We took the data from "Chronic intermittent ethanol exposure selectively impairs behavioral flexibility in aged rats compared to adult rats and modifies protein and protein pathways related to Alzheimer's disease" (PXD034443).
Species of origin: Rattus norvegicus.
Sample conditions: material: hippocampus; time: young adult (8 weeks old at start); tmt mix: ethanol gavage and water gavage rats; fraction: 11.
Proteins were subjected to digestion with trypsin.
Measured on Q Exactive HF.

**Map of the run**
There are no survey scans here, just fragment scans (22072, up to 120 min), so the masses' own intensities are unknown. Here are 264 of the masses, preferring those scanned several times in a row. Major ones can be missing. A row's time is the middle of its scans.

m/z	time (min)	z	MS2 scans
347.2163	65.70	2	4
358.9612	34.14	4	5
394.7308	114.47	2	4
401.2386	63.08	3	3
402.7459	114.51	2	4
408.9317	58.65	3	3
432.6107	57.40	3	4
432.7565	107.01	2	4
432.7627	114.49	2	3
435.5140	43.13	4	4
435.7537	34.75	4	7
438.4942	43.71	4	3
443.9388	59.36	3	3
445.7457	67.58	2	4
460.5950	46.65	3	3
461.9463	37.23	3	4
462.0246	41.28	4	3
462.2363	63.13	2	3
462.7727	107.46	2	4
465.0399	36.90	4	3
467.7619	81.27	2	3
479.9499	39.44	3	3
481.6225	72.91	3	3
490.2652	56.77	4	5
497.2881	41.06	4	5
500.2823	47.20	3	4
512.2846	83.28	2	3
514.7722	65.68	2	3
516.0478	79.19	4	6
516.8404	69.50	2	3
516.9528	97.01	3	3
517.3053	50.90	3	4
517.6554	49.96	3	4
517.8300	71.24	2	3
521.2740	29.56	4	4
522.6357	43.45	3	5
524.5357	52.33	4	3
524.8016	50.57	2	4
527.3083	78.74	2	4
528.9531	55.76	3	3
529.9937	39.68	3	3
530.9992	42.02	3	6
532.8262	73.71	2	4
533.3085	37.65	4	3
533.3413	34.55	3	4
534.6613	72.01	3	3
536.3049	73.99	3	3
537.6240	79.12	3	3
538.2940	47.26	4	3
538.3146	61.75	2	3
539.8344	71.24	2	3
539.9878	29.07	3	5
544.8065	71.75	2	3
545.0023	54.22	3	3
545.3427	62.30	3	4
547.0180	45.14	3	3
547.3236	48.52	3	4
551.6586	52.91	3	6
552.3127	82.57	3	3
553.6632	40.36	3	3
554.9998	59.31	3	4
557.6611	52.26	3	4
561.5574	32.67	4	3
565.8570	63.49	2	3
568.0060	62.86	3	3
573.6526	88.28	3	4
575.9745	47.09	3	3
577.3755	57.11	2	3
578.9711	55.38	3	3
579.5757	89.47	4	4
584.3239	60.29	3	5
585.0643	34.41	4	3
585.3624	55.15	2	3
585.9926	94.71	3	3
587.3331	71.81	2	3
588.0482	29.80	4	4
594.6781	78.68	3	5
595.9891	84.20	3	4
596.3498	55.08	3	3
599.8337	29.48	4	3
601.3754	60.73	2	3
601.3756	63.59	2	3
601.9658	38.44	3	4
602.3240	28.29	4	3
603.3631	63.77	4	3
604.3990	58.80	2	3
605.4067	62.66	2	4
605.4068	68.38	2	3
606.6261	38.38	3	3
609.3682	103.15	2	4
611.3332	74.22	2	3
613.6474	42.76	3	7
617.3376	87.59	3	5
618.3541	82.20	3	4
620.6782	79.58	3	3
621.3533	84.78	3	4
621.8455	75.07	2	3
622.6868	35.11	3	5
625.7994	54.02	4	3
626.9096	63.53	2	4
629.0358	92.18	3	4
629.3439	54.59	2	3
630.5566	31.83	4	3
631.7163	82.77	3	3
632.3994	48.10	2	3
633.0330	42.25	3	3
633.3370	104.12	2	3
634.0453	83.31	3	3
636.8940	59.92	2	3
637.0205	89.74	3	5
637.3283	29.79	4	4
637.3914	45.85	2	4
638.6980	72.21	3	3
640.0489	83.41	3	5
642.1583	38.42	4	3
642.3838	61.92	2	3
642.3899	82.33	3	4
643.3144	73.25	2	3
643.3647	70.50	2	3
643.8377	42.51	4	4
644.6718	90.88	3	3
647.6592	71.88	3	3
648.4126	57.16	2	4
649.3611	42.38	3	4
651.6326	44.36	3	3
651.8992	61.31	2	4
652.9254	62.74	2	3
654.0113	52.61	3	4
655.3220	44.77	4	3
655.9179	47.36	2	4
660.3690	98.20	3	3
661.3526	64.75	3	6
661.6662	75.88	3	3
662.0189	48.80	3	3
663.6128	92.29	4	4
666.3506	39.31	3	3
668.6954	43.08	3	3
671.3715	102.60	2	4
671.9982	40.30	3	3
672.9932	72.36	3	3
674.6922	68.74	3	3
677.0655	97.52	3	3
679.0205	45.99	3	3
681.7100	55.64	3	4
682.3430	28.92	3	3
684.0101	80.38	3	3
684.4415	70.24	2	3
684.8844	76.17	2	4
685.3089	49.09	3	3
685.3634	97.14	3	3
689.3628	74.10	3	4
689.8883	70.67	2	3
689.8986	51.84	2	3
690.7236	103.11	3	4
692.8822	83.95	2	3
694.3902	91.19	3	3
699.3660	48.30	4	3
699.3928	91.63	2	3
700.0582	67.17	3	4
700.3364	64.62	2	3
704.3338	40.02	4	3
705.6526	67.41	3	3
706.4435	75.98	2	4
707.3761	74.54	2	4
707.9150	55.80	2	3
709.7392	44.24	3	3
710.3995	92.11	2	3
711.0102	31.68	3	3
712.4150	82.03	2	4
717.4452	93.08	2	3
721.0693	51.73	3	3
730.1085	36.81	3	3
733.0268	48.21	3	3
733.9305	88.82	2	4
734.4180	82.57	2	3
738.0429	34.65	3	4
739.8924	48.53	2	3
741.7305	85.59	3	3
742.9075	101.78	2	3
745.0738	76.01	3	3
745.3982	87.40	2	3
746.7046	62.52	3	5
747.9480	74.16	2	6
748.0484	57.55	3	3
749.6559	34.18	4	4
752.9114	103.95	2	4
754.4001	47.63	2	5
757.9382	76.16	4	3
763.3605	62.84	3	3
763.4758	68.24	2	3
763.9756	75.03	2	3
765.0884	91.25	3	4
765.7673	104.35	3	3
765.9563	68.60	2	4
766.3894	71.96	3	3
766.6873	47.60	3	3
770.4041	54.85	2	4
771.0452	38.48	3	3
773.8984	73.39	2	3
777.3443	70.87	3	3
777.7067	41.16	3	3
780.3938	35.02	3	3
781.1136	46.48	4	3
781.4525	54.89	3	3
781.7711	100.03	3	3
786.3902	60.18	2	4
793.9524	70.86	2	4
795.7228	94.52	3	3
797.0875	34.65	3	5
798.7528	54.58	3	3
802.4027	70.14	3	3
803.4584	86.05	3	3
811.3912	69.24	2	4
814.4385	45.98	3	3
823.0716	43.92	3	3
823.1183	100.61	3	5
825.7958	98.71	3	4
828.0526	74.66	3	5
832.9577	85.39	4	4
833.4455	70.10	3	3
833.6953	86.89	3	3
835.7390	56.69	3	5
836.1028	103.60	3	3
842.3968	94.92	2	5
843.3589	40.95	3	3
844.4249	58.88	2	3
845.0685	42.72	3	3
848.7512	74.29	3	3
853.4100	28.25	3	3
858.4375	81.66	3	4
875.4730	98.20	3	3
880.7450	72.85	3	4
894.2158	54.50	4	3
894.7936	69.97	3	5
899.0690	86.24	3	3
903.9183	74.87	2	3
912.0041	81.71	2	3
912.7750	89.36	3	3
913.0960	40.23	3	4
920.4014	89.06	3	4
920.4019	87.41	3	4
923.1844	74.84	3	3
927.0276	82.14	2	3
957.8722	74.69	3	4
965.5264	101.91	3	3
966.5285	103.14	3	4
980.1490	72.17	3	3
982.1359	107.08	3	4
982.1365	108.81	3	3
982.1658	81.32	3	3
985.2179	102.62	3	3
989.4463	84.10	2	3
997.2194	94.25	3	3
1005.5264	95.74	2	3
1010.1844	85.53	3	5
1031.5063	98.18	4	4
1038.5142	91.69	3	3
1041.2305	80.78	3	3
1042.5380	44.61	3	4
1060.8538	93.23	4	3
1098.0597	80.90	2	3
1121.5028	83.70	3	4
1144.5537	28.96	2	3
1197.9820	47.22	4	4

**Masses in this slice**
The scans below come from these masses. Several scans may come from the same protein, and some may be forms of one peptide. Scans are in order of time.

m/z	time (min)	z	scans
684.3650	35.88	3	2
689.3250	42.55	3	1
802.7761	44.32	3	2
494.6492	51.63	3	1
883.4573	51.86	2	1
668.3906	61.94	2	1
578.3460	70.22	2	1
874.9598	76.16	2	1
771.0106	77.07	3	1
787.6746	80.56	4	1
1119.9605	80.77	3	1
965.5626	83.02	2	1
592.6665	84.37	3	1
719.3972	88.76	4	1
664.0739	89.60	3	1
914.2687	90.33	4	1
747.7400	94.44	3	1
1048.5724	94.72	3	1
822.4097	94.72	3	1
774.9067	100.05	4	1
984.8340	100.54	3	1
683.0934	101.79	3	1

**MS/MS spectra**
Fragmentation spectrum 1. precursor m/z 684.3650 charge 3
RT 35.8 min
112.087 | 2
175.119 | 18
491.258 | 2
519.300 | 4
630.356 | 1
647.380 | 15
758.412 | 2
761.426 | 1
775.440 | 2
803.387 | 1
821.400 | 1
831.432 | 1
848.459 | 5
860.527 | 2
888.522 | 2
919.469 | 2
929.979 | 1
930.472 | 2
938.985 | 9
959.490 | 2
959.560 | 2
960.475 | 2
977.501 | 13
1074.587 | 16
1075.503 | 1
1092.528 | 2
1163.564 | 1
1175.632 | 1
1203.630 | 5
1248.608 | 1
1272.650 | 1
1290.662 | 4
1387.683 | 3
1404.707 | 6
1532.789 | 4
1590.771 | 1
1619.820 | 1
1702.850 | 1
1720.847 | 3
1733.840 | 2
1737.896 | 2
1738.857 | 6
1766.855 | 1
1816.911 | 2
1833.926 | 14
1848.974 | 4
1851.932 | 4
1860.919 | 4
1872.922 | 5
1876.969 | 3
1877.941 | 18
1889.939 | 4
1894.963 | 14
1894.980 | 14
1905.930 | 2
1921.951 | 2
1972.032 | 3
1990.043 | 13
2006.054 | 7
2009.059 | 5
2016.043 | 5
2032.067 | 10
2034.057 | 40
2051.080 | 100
Shortlist:
1. (tmtpro)-RADQLADESLESTRR (confidence 0.99)
Explained peaks: 112.09: immonium R-NH3, 175.12: y1, 519.30: y4, 630.36: b3-NH3, 647.38: b3, 758.41: b4-NH3, 761.43: y6, 775.44: b4, 831.43: y7-NH3, 848.46: y7, 860.53: a5, 888.52: b5, 929.98: b14-H2O^2, 930.47: b14-NH3^2, 938.99: b14^2, 959.49: y8-H2O, 959.56: b6, 960.48: y8-NH3, 977.50: y8, 1074.59: b7, 1075.50: y9-NH3, 1092.53: y9, 1163.56: y10, 1175.63: a8, 1203.63: b8, 1272.65: b9-H2O, 1290.66: b9, 1387.68: y12-NH3, 1404.71: y12, 1532.79: b11, 1590.77: y14, 1619.82: b12, 1702.85: b13-H2O, 1848.97: a14, 1876.97: b14, 2051.08: precursor

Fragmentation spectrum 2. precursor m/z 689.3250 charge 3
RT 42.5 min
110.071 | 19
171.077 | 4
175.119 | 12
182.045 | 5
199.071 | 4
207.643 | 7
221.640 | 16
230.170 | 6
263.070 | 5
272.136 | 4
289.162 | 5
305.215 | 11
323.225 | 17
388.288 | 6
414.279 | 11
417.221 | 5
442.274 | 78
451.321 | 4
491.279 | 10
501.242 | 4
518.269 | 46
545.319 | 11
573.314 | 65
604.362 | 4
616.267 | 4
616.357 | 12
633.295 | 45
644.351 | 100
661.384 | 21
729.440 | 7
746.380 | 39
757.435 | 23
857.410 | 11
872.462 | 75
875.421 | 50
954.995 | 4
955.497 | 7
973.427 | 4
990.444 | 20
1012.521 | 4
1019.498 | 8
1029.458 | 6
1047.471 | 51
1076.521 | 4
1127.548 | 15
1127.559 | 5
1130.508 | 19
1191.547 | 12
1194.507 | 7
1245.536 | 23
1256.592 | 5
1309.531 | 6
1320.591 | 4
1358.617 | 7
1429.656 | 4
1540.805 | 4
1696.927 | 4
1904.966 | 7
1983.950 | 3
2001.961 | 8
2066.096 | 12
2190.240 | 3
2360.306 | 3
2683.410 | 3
Shortlist:
1. (tmtpro)-HMALDM(ox)GN(deam)EIDTQNR (confidence 0.99)
Explained peaks: 110.07: immonium H, 175.12: y1, 221.64: b1^2, 263.07: int DM(ox), 272.14: y2-NH3, 289.16: y2, 305.22: whole tag, 414.28: a1, 417.22: y3, 442.27: b1, 501.24: y4-NH3, 518.27: y4, 545.32: a2, 573.31: b2, 616.27: y5-NH3, 616.36: a3, 633.30: y5, 644.35: b3, 729.44: a4, 746.38: y6, 757.44: b4, 857.41: y7-H2O, 872.46: b5, 875.42: y7, 955.50: b6-CH4SO, 973.43: y8-NH3, 990.44: y8, 1012.52: b7-CH4SO, 1019.50: b6, 1029.46: y9-H2O, 1047.47: y9, 1076.52: b7, 1127.55: b8-CH4SO, 1130.51: y10-CH4SO, 1191.55: b8, 1194.51: y10, 1245.54: y11-CH4SO, 1256.59: b9-CH4SO, 1309.53: y11, 1320.59: b9, 1358.62: y12-CH4SO, 1429.66: y13-CH4SO

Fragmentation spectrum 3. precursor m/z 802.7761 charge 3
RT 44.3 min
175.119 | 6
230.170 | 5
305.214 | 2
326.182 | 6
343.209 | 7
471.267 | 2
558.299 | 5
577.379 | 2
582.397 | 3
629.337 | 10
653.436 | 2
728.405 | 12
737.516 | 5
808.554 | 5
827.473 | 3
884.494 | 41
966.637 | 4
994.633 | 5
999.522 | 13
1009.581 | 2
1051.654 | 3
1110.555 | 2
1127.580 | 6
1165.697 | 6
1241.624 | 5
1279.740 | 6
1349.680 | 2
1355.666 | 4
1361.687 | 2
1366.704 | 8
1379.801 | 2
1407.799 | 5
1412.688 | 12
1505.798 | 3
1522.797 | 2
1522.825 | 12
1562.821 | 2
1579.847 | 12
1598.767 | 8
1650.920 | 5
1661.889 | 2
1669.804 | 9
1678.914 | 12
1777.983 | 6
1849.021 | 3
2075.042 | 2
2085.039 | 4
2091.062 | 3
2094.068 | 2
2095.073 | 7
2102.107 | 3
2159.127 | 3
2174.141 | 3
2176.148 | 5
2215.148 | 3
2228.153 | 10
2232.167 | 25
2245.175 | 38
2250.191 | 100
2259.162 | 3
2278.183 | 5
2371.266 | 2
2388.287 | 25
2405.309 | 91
Shortlist:
1. (tmtpro)-K(tmtpro)AWGNNQDGVVASQPAR (confidence 0.99)
Explained peaks: 175.12: y1, 305.21: whole tag, 326.18: y3-NH3, 343.21: y3, 471.27: y4, 558.30: y5, 629.34: y6, 728.41: y7, 737.52: b1, 808.55: b2, 827.47: y8, 884.49: y9, 966.64: a3, 994.63: b3, 999.52: y10, 1051.65: b4, 1110.56: y11-NH3, 1127.58: y11, 1165.70: b5, 1241.62: y12, 1279.74: b6, 1355.67: y13, 1379.80: a7, 1407.80: b7, 1412.69: y14, 1505.80: b8-NH3, 1522.83: b8, 1562.82: b9-NH3, 1579.85: b9, 1598.77: y15, 1650.92: a10, 1661.89: b10-NH3, 1669.80: y16, 1678.91: b10, 1777.98: b11, 1849.02: b12

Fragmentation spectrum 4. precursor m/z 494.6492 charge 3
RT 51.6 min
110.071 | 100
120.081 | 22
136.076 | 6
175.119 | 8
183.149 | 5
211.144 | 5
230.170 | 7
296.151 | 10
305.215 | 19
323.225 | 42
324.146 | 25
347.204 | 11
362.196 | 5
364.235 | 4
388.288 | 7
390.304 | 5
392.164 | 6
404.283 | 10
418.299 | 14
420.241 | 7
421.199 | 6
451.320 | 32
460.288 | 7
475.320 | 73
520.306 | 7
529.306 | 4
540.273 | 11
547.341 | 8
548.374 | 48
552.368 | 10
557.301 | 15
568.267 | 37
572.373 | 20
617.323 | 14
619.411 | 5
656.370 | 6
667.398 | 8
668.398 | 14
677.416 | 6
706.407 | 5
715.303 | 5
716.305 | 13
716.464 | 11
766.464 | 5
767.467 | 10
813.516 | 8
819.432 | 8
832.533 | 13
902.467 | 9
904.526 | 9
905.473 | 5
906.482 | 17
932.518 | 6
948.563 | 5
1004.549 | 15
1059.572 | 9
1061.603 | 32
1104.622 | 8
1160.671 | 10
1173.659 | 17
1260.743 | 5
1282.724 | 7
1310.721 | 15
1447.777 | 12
Shortlist:
1. (tmtpro)-VAPPPPAPK(tmtpro) (confidence 0.99)
Explained peaks: 305.22: whole tag, 404.28: b1, 451.32: y1, 475.32: b2, 548.37: y2, 572.37: b3, 619.41: y3, 716.46: y4, 813.52: y5

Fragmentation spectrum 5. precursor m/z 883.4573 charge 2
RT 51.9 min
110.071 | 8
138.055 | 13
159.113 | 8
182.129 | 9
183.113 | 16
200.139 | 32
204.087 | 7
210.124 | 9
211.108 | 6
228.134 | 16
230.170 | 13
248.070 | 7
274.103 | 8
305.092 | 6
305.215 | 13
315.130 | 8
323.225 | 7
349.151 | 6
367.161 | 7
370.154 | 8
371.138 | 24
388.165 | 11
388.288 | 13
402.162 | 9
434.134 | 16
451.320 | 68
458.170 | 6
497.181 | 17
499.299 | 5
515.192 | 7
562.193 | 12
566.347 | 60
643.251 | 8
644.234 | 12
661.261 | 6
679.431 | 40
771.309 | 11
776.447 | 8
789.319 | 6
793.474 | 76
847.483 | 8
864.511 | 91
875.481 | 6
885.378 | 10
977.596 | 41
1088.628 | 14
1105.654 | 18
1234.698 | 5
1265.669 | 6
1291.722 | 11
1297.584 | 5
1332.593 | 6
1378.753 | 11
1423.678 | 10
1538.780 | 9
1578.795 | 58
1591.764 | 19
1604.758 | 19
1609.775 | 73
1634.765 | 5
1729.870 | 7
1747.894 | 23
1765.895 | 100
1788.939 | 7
Shortlist:
1. QVC(cam)SGEQLANLDK(tmtpro) (confidence 0.99)
Explained peaks: 200.14: a2, 210.12: b2-H2O, 211.11: b2-NH3, 228.13: b2, 248.07: int C(cam)S, 274.10: int SGE, 305.09: int C(cam)SG, 305.22: whole tag, 315.13: int GEQ, 370.15: b3-H2O, 371.14: b3-NH3, 388.17: b3, 402.16: int SGEQ, 434.13: int C(cam)SGE, 451.32: y1, 458.17: b4-NH3, 515.19: b5-NH3, 566.35: y2, 643.25: b6-H2O, 644.23: b6-NH3, 661.26: b6, 679.43: y3, 771.31: b7-H2O, 776.45: y4-NH3, 789.32: b7, 793.47: y4, 847.48: y5-NH3, 864.51: y5, 885.38: b8-NH3, 977.60: y6, 1088.63: y7-NH3, 1105.65: y7, 1234.70: y8, 1291.72: y9, 1297.58: b12-H2O, 1378.75: y10, 1538.78: y11

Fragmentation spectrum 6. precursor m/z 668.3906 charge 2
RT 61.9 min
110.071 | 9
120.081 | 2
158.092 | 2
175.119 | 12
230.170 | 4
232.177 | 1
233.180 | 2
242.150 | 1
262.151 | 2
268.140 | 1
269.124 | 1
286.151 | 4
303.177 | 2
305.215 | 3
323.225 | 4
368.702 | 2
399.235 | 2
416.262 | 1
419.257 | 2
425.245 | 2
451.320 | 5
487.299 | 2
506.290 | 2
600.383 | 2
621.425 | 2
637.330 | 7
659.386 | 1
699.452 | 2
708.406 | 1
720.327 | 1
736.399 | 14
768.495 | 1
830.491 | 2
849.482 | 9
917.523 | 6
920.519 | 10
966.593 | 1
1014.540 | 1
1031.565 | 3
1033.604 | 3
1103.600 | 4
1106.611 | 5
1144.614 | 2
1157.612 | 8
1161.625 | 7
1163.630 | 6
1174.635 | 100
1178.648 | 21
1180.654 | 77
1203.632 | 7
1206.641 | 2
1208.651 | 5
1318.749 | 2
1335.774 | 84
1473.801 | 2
Shortlist:
1. (tmtpro)-NSMVLALQR (confidence 0.99)
Explained peaks: 158.09: y1-NH3, 175.12: y1, 286.15: y2-NH3, 303.18: y2, 305.22: whole tag, 399.24: y3-NH3, 416.26: y3, 419.26: b1, 487.30: y4, 506.29: b2, 600.38: y5, 637.33: b3, 659.39: precursor-H2O^2, 699.45: y6, 708.41: a4, 736.40: b4, 830.49: y7, 849.48: b5, 917.52: y8, 920.52: b6, 1033.60: b7, 1335.77: precursor

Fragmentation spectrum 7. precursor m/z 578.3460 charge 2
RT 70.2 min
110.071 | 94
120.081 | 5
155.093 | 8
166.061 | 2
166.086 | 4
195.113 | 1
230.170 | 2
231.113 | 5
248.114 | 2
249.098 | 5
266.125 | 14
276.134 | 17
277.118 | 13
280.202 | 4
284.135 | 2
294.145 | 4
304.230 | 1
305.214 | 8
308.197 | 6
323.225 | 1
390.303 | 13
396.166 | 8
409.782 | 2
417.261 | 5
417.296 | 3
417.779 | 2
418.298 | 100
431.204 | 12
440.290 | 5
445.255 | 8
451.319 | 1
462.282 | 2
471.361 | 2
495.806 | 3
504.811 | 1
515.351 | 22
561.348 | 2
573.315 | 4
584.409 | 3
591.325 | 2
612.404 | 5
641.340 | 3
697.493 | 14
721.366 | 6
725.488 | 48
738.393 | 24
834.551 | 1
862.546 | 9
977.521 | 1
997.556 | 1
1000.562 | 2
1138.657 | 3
Shortlist:
1. (tmtpro)-LPPIHQF (confidence 0.98)
Explained peaks: 110.07: immonium H, 120.08: immonium F, 166.09: y1, 195.11: int PP, 266.13: int HQ, 276.13: y2-H2O, 277.12: y2-NH3, 294.15: y2, 305.21: whole tag, 308.20: int PPI, 390.30: a1, 418.30: b1, 431.20: y3, 445.26: int PPIH, 495.81: b6^2, 515.35: b2, 573.32: int PPIHQ, 584.41: a3, 612.40: b3, 641.34: y5, 697.49: a4, 721.37: y6-NH3, 725.49: b4, 738.39: y6, 834.55: a5, 862.55: b5

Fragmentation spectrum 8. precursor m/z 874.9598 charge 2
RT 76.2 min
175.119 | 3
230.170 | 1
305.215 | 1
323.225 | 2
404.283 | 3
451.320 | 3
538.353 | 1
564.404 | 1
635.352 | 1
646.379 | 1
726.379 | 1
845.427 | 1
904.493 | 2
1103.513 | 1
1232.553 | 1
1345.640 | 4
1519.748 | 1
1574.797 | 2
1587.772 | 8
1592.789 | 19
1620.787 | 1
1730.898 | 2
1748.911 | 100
Shortlist:
1. (tmtpro)-VIEEEWQQIDR (confidence 0.90)
Explained peaks: 175.12: y1, 305.22: whole tag, 404.28: b1, 845.43: y6, 904.49: b5, 1103.51: y8, 1232.55: y9, 1345.64: y10, 1574.80: b10, 1748.91: precursor

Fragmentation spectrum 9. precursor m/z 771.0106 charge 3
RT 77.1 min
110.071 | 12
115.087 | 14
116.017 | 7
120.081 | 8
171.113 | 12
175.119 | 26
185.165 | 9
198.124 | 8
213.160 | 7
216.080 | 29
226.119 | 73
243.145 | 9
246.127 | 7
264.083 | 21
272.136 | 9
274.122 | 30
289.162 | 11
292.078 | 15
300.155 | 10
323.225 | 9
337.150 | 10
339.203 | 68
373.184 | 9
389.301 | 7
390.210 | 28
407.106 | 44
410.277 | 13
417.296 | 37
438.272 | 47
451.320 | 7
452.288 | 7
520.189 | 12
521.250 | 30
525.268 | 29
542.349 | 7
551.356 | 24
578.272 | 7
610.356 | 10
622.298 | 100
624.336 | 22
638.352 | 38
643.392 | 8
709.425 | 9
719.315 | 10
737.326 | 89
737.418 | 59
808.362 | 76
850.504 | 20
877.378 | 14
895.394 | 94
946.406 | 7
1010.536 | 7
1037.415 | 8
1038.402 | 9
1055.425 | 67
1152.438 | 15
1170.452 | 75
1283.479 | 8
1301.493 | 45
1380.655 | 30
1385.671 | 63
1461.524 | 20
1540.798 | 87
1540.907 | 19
Shortlist:
1. IGEPQLVIC(cam)MDC(cam)SADTMTNR (confidence 0.99)
Explained peaks: 171.11: b2, 175.12: y1, 185.17: int LV-CO, 198.12: int PQ-CO, 213.16: int LV, 226.12: int PQ, 246.13: int IC(cam)-CO, 264.08: int C(cam)M-CO, 272.14: y2-NH3, 274.12: int IC(cam), 289.16: y2, 292.08: int C(cam)M, 300.16: b3, 339.20: int PQL, 373.18: y3-NH3, 390.21: y3, 407.11: int C(cam)MD, 438.27: int PQLV, 520.19: int IC(cam)MD, 521.25: y4, 525.27: b5, 551.36: int PQLVI, 610.36: a6, 622.30: y5, 638.35: b6, 709.43: a7, 719.32: y6-H2O, 737.33: y6, 737.42: b7, 808.36: y7, 850.50: b8, 877.38: y8-H2O, 895.39: y8, 1010.54: b9, 1037.42: y9-H2O, 1038.40: y9-NH3, 1055.43: y9, 1152.44: y10-H2O, 1170.45: y10, 1283.48: y11-H2O, 1301.49: y11, 1461.52: y12

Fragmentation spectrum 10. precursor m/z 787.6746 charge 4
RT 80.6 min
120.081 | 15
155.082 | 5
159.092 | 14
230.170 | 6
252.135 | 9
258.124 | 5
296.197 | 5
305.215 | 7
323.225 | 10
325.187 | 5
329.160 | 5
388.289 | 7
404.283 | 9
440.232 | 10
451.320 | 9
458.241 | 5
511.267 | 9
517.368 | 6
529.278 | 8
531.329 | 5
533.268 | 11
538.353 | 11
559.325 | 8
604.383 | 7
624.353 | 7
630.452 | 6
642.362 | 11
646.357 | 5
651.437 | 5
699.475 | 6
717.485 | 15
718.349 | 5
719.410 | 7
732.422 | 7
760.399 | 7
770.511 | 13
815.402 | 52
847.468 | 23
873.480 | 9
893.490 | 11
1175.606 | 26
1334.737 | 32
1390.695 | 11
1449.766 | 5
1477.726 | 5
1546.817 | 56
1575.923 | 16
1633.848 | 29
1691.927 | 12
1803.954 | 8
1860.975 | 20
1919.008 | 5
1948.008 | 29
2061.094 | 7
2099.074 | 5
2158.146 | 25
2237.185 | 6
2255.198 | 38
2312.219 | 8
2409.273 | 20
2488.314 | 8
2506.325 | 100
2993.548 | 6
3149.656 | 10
Shortlist:
1. LSLWAAPPGPPLSGGLSPDSK(tmtpro)PGGAPSSSR (confidence 0.99)
Explained peaks: 155.08: int PG, 159.09: immonium W, 252.14: int PPG, 258.12: int WA, 296.20: b3-H2O, 305.22: whole tag, 329.16: int WAA, 458.24: int SLWA, 533.27: y5, 559.33: int PPGPPL, 624.35: y10^2, 642.36: b6, 718.35: y8, 732.42: int PDSK(tmtpro), 815.40: y9, 893.49: b9, 1334.74: y11, 1449.77: y12, 1546.82: y13, 1633.85: y14, 1803.95: y16, 1860.98: y17, 1948.01: y18, 2061.09: y19, 2158.15: y20, 2237.19: y21-H2O, 2255.20: y21, 2312.22: y22, 2409.27: y23, 2488.31: y24-H2O, 2506.33: y24

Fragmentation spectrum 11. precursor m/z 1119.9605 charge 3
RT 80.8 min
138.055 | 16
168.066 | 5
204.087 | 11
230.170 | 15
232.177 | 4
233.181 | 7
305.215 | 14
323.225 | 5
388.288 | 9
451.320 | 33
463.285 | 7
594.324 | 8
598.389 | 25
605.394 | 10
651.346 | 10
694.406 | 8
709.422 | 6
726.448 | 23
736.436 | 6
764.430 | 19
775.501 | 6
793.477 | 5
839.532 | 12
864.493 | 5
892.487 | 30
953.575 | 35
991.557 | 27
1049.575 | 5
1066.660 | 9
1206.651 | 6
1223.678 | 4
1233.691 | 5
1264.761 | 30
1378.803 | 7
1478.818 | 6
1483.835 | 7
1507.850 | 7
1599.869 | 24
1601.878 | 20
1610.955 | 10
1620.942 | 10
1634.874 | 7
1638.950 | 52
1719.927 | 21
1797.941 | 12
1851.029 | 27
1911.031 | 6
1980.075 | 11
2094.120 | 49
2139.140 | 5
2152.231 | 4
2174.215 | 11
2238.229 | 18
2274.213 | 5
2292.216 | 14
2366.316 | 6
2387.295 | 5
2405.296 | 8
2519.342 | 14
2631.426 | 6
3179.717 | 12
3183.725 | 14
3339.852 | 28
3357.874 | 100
Shortlist:
1. (tmtpro)-GTMGLQVGASK(tmtpro)PDENPTINLQFK(tmtpro) (confidence 0.99)
Explained peaks: 305.22: whole tag, 451.32: y1, 463.29: b2, 594.32: b3, 598.39: y2, 651.35: b4, 709.42: y3-NH3, 726.45: y3, 736.44: a5, 764.43: b5, 839.53: y4, 864.49: a6, 892.49: b6, 953.58: y5, 991.56: b7, 1066.66: y6, 1206.65: b10, 1233.69: y17^2, 1264.76: y8, 1378.80: y9, 1507.85: y10, 1610.96: a11, 1620.94: b11-H2O, 1638.95: b11, 1719.93: y12, 1851.03: b13, 1980.08: b14, 2094.12: b15, 2152.23: y13, 2274.21: b17-H2O, 2292.22: b17, 2387.30: b18-H2O, 2405.30: b18, 2519.34: b19, 3357.87: precursor

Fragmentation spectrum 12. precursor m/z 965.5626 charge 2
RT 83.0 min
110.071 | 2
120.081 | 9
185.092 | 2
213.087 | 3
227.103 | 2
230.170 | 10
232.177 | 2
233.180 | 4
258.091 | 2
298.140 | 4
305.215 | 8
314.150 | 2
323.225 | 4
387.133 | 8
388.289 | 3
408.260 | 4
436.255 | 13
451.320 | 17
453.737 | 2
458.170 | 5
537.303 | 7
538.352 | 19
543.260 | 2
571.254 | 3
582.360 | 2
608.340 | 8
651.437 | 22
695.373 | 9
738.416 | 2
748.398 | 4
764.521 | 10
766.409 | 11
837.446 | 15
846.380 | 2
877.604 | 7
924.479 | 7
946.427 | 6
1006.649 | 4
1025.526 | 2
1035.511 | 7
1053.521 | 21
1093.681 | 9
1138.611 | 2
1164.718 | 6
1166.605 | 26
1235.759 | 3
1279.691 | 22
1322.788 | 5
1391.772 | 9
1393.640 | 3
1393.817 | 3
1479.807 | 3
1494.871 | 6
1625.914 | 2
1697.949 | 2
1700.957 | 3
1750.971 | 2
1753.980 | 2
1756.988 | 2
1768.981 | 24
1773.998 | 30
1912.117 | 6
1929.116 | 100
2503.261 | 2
Shortlist:
1. (tmtpro)-MTASAASELILSK(tmtpro) (confidence 0.99)
Explained peaks: 305.22: whole tag, 408.26: a1, 436.26: b1, 451.32: y1, 537.30: b2, 538.35: y2, 608.34: b3, 651.44: y3, 695.37: b4, 738.42: a5, 748.40: b5-H2O, 764.52: y4, 766.41: b5, 837.45: b6, 877.60: y5, 924.48: b7, 1006.65: y6, 1025.53: a8, 1035.51: b8-H2O, 1053.52: b8, 1093.68: y7, 1138.61: a9, 1164.72: y8, 1166.61: b9, 1235.76: y9, 1279.69: b10, 1322.79: y10, 1393.82: y11, 1479.81: b12, 1494.87: y12

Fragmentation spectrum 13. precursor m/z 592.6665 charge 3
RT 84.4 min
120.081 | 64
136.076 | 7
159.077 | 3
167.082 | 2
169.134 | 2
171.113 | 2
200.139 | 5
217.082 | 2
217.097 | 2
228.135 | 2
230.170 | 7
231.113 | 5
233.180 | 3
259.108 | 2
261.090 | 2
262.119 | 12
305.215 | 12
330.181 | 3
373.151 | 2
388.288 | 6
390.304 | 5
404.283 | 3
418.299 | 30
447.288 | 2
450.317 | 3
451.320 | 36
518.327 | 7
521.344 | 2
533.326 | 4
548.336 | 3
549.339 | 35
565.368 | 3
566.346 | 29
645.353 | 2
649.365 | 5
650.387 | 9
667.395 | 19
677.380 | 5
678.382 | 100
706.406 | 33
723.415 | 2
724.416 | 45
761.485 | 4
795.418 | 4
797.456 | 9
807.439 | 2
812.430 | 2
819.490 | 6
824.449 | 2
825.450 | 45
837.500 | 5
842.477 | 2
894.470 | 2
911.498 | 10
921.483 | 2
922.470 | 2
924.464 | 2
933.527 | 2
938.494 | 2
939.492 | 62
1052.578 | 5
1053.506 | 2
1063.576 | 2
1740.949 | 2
Shortlist:
1. (tmtpro)-LMEFNLGTDK(tmtpro) (confidence 0.99)
Explained peaks: 120.08: immonium F, 159.08: int GT, 171.11: int LG, 200.14: int NL-CO, 217.08: int TD, 228.14: int NL, 261.09: int ME, 262.12: int FN, 305.22: whole tag, 390.30: a1, 418.30: b1, 451.32: y1, 521.34: a2, 548.34: y2-H2O, 549.34: b2, 566.35: y2, 650.39: a3, 667.40: y3, 678.38: b3, 706.41: y4-H2O, 724.42: y4, 797.46: a4, 807.44: b4-H2O, 819.49: y5-H2O, 825.45: b4, 837.50: y5, 911.50: a5, 921.48: b5-H2O, 922.47: b5-NH3, 933.53: y6-H2O, 939.49: b5, 1052.58: b6

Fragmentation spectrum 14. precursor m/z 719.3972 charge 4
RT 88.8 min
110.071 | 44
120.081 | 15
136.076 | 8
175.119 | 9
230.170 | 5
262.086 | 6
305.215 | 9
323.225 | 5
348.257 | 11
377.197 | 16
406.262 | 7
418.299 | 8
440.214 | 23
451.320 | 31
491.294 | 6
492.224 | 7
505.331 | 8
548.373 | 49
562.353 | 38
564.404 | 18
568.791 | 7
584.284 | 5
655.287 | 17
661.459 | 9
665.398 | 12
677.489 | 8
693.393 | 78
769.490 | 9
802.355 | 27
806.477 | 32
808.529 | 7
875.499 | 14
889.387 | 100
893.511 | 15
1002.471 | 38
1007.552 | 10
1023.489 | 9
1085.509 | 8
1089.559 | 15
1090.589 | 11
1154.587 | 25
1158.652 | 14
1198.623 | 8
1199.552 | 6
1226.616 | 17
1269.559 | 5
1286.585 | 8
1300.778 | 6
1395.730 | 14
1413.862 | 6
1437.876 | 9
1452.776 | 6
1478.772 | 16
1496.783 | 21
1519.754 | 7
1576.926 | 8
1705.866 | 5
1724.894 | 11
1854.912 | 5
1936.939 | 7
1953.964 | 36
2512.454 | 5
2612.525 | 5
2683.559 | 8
Shortlist:
1. (tmtpro)-IITHPN(-nh3)FNGNTLDNDIMLIK(tmtpro) (confidence 0.25)
2. (tmtpro)-IITHPNFN(-nh3)GNTLDNDIMLIK(tmtpro) (confidence 0.25)
3. (tmtpro)-IITHPNFNGN(-nh3)TLDNDIMLIK(tmtpro) (confidence 0.25)
Localization is not certain.
Explained peaks under the best match: 110.07: immonium H, 120.08: immonium F, 305.22: whole tag, 418.30: b1, 451.32: y1, 564.40: y2, 677.49: y3, 769.49: b4, 808.53: y4, 1395.73: b10, 1478.77: b11-H2O, 1496.78: b11, 1724.89: b13, 1936.94: b15-NH3, 1953.96: b15

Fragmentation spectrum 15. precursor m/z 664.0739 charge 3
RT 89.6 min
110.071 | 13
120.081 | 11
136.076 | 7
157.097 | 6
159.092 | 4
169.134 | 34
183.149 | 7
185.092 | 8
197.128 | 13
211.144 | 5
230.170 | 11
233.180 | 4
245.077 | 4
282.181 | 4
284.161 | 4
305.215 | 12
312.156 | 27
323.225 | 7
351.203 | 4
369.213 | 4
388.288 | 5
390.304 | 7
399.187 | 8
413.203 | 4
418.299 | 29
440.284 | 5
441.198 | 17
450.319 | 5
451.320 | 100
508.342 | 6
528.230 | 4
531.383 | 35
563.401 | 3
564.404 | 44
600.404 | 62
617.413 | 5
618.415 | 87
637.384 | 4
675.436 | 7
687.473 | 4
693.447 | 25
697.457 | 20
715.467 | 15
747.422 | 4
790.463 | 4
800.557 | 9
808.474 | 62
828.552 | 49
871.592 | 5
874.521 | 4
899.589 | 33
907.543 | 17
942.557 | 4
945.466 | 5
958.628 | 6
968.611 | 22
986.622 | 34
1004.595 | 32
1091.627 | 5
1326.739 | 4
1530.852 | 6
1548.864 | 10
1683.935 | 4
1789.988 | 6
Shortlist:
1. (tmtpro)-LISPLASPVDEIK(tmtpro) (confidence 0.99)
Explained peaks: 157.10: int SP-CO, 169.13: int PV-CO, 183.15: int PL-CO, 185.09: int SP, 197.13: int PV, 211.14: int PL, 245.08: int DE, 282.18: int PLA, 284.16: int SPV, 305.22: whole tag, 312.16: int PVD, 369.21: int SPLA, 390.30: a1, 399.19: int SPVD, 418.30: b1, 441.20: int PVDE, 451.32: y1, 531.38: b2, 564.40: y2, 600.40: b3-H2O, 618.42: b3, 675.44: y3-H2O, 687.47: a4, 693.45: y3, 697.46: b4-H2O, 715.47: b4, 790.46: y4-H2O, 800.56: a5, 808.47: y4, 828.55: b5, 871.59: a6, 899.59: b6, 907.54: y5, 958.63: a7, 968.61: b7-H2O, 986.62: b7, 1004.60: y6, 1091.63: y7

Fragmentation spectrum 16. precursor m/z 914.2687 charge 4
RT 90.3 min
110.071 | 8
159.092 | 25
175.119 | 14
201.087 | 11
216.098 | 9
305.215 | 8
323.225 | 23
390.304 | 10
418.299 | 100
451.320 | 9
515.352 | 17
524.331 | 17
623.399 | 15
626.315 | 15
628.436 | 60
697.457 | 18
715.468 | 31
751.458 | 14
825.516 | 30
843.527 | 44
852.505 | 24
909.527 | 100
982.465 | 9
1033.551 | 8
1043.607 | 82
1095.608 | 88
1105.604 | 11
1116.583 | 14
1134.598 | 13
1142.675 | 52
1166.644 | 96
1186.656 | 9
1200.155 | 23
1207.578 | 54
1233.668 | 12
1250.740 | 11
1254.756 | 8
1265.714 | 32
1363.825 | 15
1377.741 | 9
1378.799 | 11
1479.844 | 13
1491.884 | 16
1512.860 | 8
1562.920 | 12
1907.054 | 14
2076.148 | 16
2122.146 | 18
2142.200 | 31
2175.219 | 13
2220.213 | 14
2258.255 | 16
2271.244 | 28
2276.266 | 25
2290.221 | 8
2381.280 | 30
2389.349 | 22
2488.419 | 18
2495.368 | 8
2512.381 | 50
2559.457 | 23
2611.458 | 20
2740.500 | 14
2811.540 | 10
Shortlist: unknown

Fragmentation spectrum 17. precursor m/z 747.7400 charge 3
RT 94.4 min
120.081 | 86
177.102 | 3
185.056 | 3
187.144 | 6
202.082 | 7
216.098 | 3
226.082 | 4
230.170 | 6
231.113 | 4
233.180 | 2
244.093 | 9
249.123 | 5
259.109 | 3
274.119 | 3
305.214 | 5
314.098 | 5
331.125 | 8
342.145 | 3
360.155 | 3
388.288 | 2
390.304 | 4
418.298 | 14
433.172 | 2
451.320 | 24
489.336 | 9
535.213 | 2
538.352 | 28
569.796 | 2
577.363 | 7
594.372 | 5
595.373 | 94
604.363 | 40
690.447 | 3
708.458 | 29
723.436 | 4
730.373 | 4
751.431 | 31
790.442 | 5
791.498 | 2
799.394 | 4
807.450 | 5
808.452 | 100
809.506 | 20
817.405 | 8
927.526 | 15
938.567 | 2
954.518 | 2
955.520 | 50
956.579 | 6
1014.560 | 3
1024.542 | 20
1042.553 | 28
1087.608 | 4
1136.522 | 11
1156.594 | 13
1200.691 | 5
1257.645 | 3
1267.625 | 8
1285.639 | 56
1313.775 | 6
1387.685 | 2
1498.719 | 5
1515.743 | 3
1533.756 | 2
Shortlist:
1. (tmtpro)-IADFGFSNEFTLGSK(tmtpro) (confidence 0.99)
Explained peaks: 120.08: immonium F, 202.08: int SN, 216.10: int NE-CO, 226.08: int NE-H2O, 231.11: int FT-H2O, 244.09: int NE, 249.12: int FT, 305.21: whole tag, 331.13: int SNE, 390.30: a1, 418.30: b1, 451.32: y1, 489.34: b2, 538.35: y2, 577.36: y3-H2O, 595.37: y3, 604.36: b3, 690.45: y4-H2O, 708.46: y4, 723.44: a4, 751.43: b4, 790.44: b5-H2O, 791.50: y5-H2O, 808.45: b5, 809.51: y5, 927.53: a6, 938.57: y6-H2O, 955.52: b6, 956.58: y6, 1014.56: a7, 1024.54: b7-H2O, 1042.55: b7, 1156.59: b8, 1257.65: a9, 1267.63: b9-H2O, 1285.64: b9, 1515.74: b11-H2O, 1533.76: b11

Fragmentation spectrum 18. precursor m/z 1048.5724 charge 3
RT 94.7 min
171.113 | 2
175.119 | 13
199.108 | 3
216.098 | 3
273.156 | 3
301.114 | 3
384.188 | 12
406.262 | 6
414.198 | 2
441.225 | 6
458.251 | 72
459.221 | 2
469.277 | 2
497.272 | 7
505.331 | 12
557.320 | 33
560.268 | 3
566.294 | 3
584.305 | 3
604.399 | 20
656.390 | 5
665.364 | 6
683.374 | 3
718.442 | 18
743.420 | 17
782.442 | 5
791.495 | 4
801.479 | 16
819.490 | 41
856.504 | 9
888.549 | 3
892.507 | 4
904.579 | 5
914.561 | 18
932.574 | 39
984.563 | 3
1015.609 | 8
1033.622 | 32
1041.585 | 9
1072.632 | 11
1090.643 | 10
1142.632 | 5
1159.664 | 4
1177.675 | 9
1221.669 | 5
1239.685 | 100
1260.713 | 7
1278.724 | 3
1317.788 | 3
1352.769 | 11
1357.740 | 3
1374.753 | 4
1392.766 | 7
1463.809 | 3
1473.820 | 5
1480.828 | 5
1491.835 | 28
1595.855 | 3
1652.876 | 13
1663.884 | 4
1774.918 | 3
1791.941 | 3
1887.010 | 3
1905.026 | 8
Shortlist:
1. (tmtpro)-TVVNTITGSTNVGDQLPTGQLSVVPWR (confidence 0.99)
Explained peaks: 171.11: int PT-CO, 175.12: y1, 199.11: int PT, 216.10: int NT, 301.11: int GDQ, 384.19: int PTGQ, 406.26: b1, 414.20: int GDQL, 441.23: y3-NH3, 458.25: y3, 497.27: int PTGQL, 505.33: b2, 557.32: y4, 584.31: int PTGQLS, 604.40: b3, 656.39: y5, 718.44: b4, 743.42: y6, 791.50: a5, 801.48: b5-H2O, 819.49: b5, 856.50: y7, 904.58: a6, 914.56: b6-H2O, 932.57: b6, 984.56: y8, 1015.61: b7-H2O, 1033.62: b7, 1041.59: y9, 1072.63: b8-H2O, 1090.64: b8, 1142.63: y10, 1159.66: b9-H2O, 1177.68: b9, 1221.67: y11-H2O, 1239.69: y11, 1260.71: b10-H2O, 1278.72: b10, 1352.77: y12, 1374.75: b11-H2O, 1392.77: b11, 1463.81: y13-NH3, 1473.82: b12-H2O, 1480.83: y13, 1491.84: b12, 1595.86: y14, 1652.88: y15, 1663.88: b14, 1774.92: b15-NH3, 1791.94: b15, 1887.01: b16-H2O, 1905.03: b16

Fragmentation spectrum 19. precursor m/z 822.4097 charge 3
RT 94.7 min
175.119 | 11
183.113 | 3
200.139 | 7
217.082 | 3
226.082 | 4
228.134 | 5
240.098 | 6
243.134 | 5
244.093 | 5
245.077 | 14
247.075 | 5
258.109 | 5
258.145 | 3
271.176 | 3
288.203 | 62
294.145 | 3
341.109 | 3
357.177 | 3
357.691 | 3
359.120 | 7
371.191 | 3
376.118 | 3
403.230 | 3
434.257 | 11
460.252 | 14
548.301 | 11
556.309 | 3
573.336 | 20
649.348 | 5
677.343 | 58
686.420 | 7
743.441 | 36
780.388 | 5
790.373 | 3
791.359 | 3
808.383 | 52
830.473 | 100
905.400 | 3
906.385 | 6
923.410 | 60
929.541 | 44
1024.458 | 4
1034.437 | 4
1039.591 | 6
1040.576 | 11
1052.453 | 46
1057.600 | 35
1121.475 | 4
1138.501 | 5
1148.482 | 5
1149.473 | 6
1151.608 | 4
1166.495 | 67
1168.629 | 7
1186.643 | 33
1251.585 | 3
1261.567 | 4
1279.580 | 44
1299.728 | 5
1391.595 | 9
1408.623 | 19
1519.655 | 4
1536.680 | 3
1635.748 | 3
Shortlist:
1. (tmtpro)-ENEMDENLEQVSGIIGN(deam)LR (confidence 0.99)
Explained peaks: 175.12: y1, 200.14: int NL-CO, 217.08: int DE-CO, 226.08: int NE-H2O, 228.13: int NL, 240.10: int EQ-H2O, 243.13: int LE, 244.09: int NE, 245.08: int DE, 247.08: int MD, 258.11: int EQ, 258.15: int SGI, 271.18: y2-NH3, 288.20: y2, 341.11: int DEN-H2O, 357.18: int ENL, 359.12: int DEN, 371.19: int LEQ, 376.12: int EMD, 403.23: y3, 434.26: b1, 460.25: y4, 548.30: b2, 556.31: y5-NH3, 573.34: y5, 649.35: a3, 677.34: b3, 686.42: y6, 743.44: y7, 780.39: a4, 790.37: b4-H2O, 791.36: b4-NH3, 808.38: b4, 830.47: y8, 905.40: b5-H2O, 906.39: b5-NH3, 923.41: b5, 929.54: y9, 1024.46: a6, 1034.44: b6-H2O, 1039.59: y10-H2O, 1040.58: y10-NH3, 1052.45: b6, 1057.60: y10, 1138.50: a7, 1148.48: b7-H2O, 1149.47: b7-NH3, 1166.50: b7, 1168.63: y11-H2O, 1186.64: y11, 1251.59: a8, 1261.57: b8-H2O, 1279.58: b8, 1299.73: y12, 1391.60: b9-NH3, 1408.62: b9, 1519.66: b10-NH3, 1536.68: b10, 1635.75: b11

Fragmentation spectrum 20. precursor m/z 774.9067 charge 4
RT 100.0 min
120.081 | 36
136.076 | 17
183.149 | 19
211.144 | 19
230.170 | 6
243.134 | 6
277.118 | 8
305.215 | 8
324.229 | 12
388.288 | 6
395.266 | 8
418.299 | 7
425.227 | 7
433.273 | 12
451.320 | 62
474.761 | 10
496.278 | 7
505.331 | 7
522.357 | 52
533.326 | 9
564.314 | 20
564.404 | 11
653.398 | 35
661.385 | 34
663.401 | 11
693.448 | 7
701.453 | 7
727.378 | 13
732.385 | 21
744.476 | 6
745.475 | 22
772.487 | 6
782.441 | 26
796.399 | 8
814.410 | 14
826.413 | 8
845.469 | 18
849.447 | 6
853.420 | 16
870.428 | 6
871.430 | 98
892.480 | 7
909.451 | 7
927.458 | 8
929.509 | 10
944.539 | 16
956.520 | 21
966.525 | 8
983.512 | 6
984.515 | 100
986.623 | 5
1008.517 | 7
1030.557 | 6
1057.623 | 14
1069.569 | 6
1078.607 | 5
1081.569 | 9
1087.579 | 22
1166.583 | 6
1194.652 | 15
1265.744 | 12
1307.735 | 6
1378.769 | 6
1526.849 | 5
Shortlist:
1. (tmtpro)-QMYSGIPIIAANMDTVGTFEMAK(tmtpro) (confidence 0.99)
Explained peaks: 120.08: immonium F, 136.08: immonium Y, 183.15: int IP-CO, 211.14: int IP, 277.12: int FE, 305.22: whole tag, 324.23: int IPI, 395.27: int PIIA, 433.27: b1, 451.32: y1, 505.33: y2-NH3, 522.36: y2, 564.31: b2, 653.40: y3, 727.38: b3, 782.44: y4, 796.40: b4-H2O, 814.41: b4, 853.42: b5-H2O, 871.43: b5, 929.51: y5, 956.52: a6, 984.52: b6, 1030.56: y6, 1069.57: y7-H2O, 1081.57: b7, 1087.58: y7, 1194.65: b8, 1307.74: b9, 1378.77: b10
Another precursor seems to contribute: (tmtpro)-SDPGALVIPFSGALELK(tmtpro) (3+, m/z 774.79): 564.40: y2, 693.45: y3, 732.39: b5, 845.47: b6, 944.54: b7, 1057.62: b8, 1265.74: y9

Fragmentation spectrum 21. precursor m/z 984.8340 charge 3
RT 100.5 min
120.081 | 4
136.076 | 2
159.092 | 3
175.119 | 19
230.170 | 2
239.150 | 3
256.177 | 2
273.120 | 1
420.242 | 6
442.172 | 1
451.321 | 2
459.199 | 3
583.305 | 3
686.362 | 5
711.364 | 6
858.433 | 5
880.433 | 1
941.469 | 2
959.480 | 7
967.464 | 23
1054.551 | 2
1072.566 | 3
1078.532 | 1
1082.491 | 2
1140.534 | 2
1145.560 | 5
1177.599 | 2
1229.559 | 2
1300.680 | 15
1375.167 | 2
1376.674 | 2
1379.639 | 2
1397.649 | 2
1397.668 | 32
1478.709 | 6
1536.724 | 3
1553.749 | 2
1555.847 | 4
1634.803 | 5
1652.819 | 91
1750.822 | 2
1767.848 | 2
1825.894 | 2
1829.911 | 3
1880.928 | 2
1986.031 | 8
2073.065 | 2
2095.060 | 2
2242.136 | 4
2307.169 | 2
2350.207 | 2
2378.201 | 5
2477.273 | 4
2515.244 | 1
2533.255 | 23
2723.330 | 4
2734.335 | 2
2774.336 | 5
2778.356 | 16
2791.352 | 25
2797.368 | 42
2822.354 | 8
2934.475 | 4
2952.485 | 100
Shortlist:
1. (tmtpro)-DYQFTILDVRPAFDSFSAVWDR (confidence 0.99)
Explained peaks: 120.08: immonium F, 136.08: immonium Y, 159.09: immonium W, 175.12: y1, 256.18: int VR, 273.12: y2-NH3, 420.24: b1, 459.20: y3-NH3, 583.31: b2, 711.36: b3, 858.43: b4, 880.43: y7, 941.47: b5-H2O, 959.48: b5, 967.46: y8, 1054.55: b6-H2O, 1072.57: b6, 1082.49: y9, 1229.56: y10, 1300.68: b8, 1379.64: y12-H2O, 1397.65: y12, 1536.72: y13-NH3, 1553.75: y13, 1555.85: b10, 1634.80: y14-H2O, 1652.82: y14, 1750.82: y15-NH3, 1767.85: y15, 1880.93: y16, 1986.03: b14, 2073.07: b15, 2095.06: y18, 2242.14: y19, 2307.17: b17, 2350.21: a18, 2378.20: b18, 2477.27: b19, 2515.24: y21-H2O, 2533.26: y21, 2778.36: b21, 2952.49: precursor

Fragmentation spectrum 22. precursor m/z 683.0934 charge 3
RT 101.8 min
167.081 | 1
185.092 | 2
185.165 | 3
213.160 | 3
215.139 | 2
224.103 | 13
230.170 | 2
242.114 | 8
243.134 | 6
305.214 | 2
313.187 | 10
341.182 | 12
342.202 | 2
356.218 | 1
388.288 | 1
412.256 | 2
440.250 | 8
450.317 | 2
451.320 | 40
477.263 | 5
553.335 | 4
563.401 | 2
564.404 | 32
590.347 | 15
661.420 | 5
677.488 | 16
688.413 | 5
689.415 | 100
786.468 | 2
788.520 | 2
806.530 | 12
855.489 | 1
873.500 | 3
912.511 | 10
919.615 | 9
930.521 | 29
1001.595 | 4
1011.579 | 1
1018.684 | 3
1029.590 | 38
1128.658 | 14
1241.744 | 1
Shortlist:
1. (tmtpro)-GDLVPSGVVLELLK(tmtpro) (confidence 0.99)
Explained peaks: 167.08: int PS-H2O, 185.09: int PS, 185.17: int LV-CO, 213.16: int LV, 215.14: int LE-CO, 224.10: int PSG-H2O, 242.11: int PSG, 243.13: int LE, 305.21: whole tag, 341.18: int VPSG, 342.20: int VLE, 356.22: int LEL, 440.25: int PSGVV, 451.32: y1, 477.26: b2, 553.34: int PSGVVL, 564.40: y2, 590.35: b3, 661.42: a4, 677.49: y3, 689.42: b4, 786.47: b5, 788.52: y4-H2O, 806.53: y4, 855.49: b6-H2O, 873.50: b6, 912.51: b7-H2O, 919.62: y5, 930.52: b7, 1001.60: a8, 1011.58: b8-H2O, 1018.68: y6, 1029.59: b8, 1128.66: b9, 1241.74: b10

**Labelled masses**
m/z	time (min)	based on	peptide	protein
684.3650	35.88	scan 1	(tmtpro)-RADQLADESLESTRR	Snap25
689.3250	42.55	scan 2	(tmtpro)-HMALDM(ox)GN(deam)EIDTQNR	Snap25
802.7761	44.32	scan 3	(tmtpro)-K(tmtpro)AWGNNQDGVVASQPAR	Snap25
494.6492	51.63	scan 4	(tmtpro)-VAPPPPAPK(tmtpro)	Agap2
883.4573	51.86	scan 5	QVC(cam)SGEQLANLDK(tmtpro)	Exoc5
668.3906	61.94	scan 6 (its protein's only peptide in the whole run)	(tmtpro)-NSMVLALQR	Gstt2 (rests on one peptide)
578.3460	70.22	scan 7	(tmtpro)-LPPIHQF	Ak5
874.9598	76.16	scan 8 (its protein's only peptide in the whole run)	(tmtpro)-VIEEEWQQIDR	Tmpo (rests on one peptide)
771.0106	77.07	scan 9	IGEPQLVIC(cam)MDC(cam)SADTMTNR	Ak5
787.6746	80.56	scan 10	LSLWAAPPGPPLSGGLSPDSK(tmtpro)PGGAPSSSR	Agap2
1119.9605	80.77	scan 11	(tmtpro)-GTMGLQVGASK(tmtpro)PDENPTINLQFK(tmtpro)	Ap3m2
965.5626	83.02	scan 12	(tmtpro)-MTASAASELILSK(tmtpro)	Cadps
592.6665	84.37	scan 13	(tmtpro)-LMEFNLGTDK(tmtpro)	Exoc5
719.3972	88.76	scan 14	(tmtpro)-IITHPN(-nh3)FNGNTLDNDIMLIK(tmtpro) (only a guess)	Trypsin (P00761) of Sus scrofa, a contaminant, if the peptide is right
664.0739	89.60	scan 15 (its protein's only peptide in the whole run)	(tmtpro)-LISPLASPVDEIK(tmtpro)	Ahctf1 (rests on one peptide)
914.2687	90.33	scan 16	no label	-
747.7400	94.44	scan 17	(tmtpro)-IADFGFSNEFTLGSK(tmtpro)	Mark4
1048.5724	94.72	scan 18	(tmtpro)-TVVNTITGSTNVGDQLPTGQLSVVPWR	Ap3m2
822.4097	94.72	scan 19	(tmtpro)-ENEMDENLEQVSGIIGN(deam)LR	Snap25
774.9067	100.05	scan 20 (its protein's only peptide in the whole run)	(tmtpro)-QMYSGIPIIAANMDTVGTFEMAK(tmtpro)	Gmpr2 (rests on one peptide)
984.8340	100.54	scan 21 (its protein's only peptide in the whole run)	(tmtpro)-DYQFTILDVRPAFDSFSAVWDR	Hccs (rests on one peptide)
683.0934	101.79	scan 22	(tmtpro)-GDLVPSGVVLELLK(tmtpro)	Ak5

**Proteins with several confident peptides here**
- Scans 1, 2, 3 and 19: 4 peptides of Synaptosomal-associated protein 25 (Snap25, P60881). These scans cover residues 17-31, 103-119 and 143-176 of its 206 residues.
- Scans 4 and 10: 2 peptides of Arf-GAP with GTPase, ANK repeat and PH domain-containing protein 2 (Agap2, Q8CGU4). These scans cover residues 112-141 and 180-188 of its 1186 residues.
- Scans 5 and 13: 2 peptides of Exocyst complex component 5 (Exoc5, P97878). These scans cover residues 321-330 and 673-685 of its 708 residues.
- Scans 7, 9 and 22: 3 peptides of Adenylate kinase 5 (Ak5, A0A8I6GL77). These scans cover residues 154-160, 488-501 and 533-552 of its 618 residues.
- Scans 11 and 18: 2 peptides of AP-3 complex subunit mu-2 (Ap3m2, P53678). These scans cover residues 142-168 and 356-378 of its 418 residues.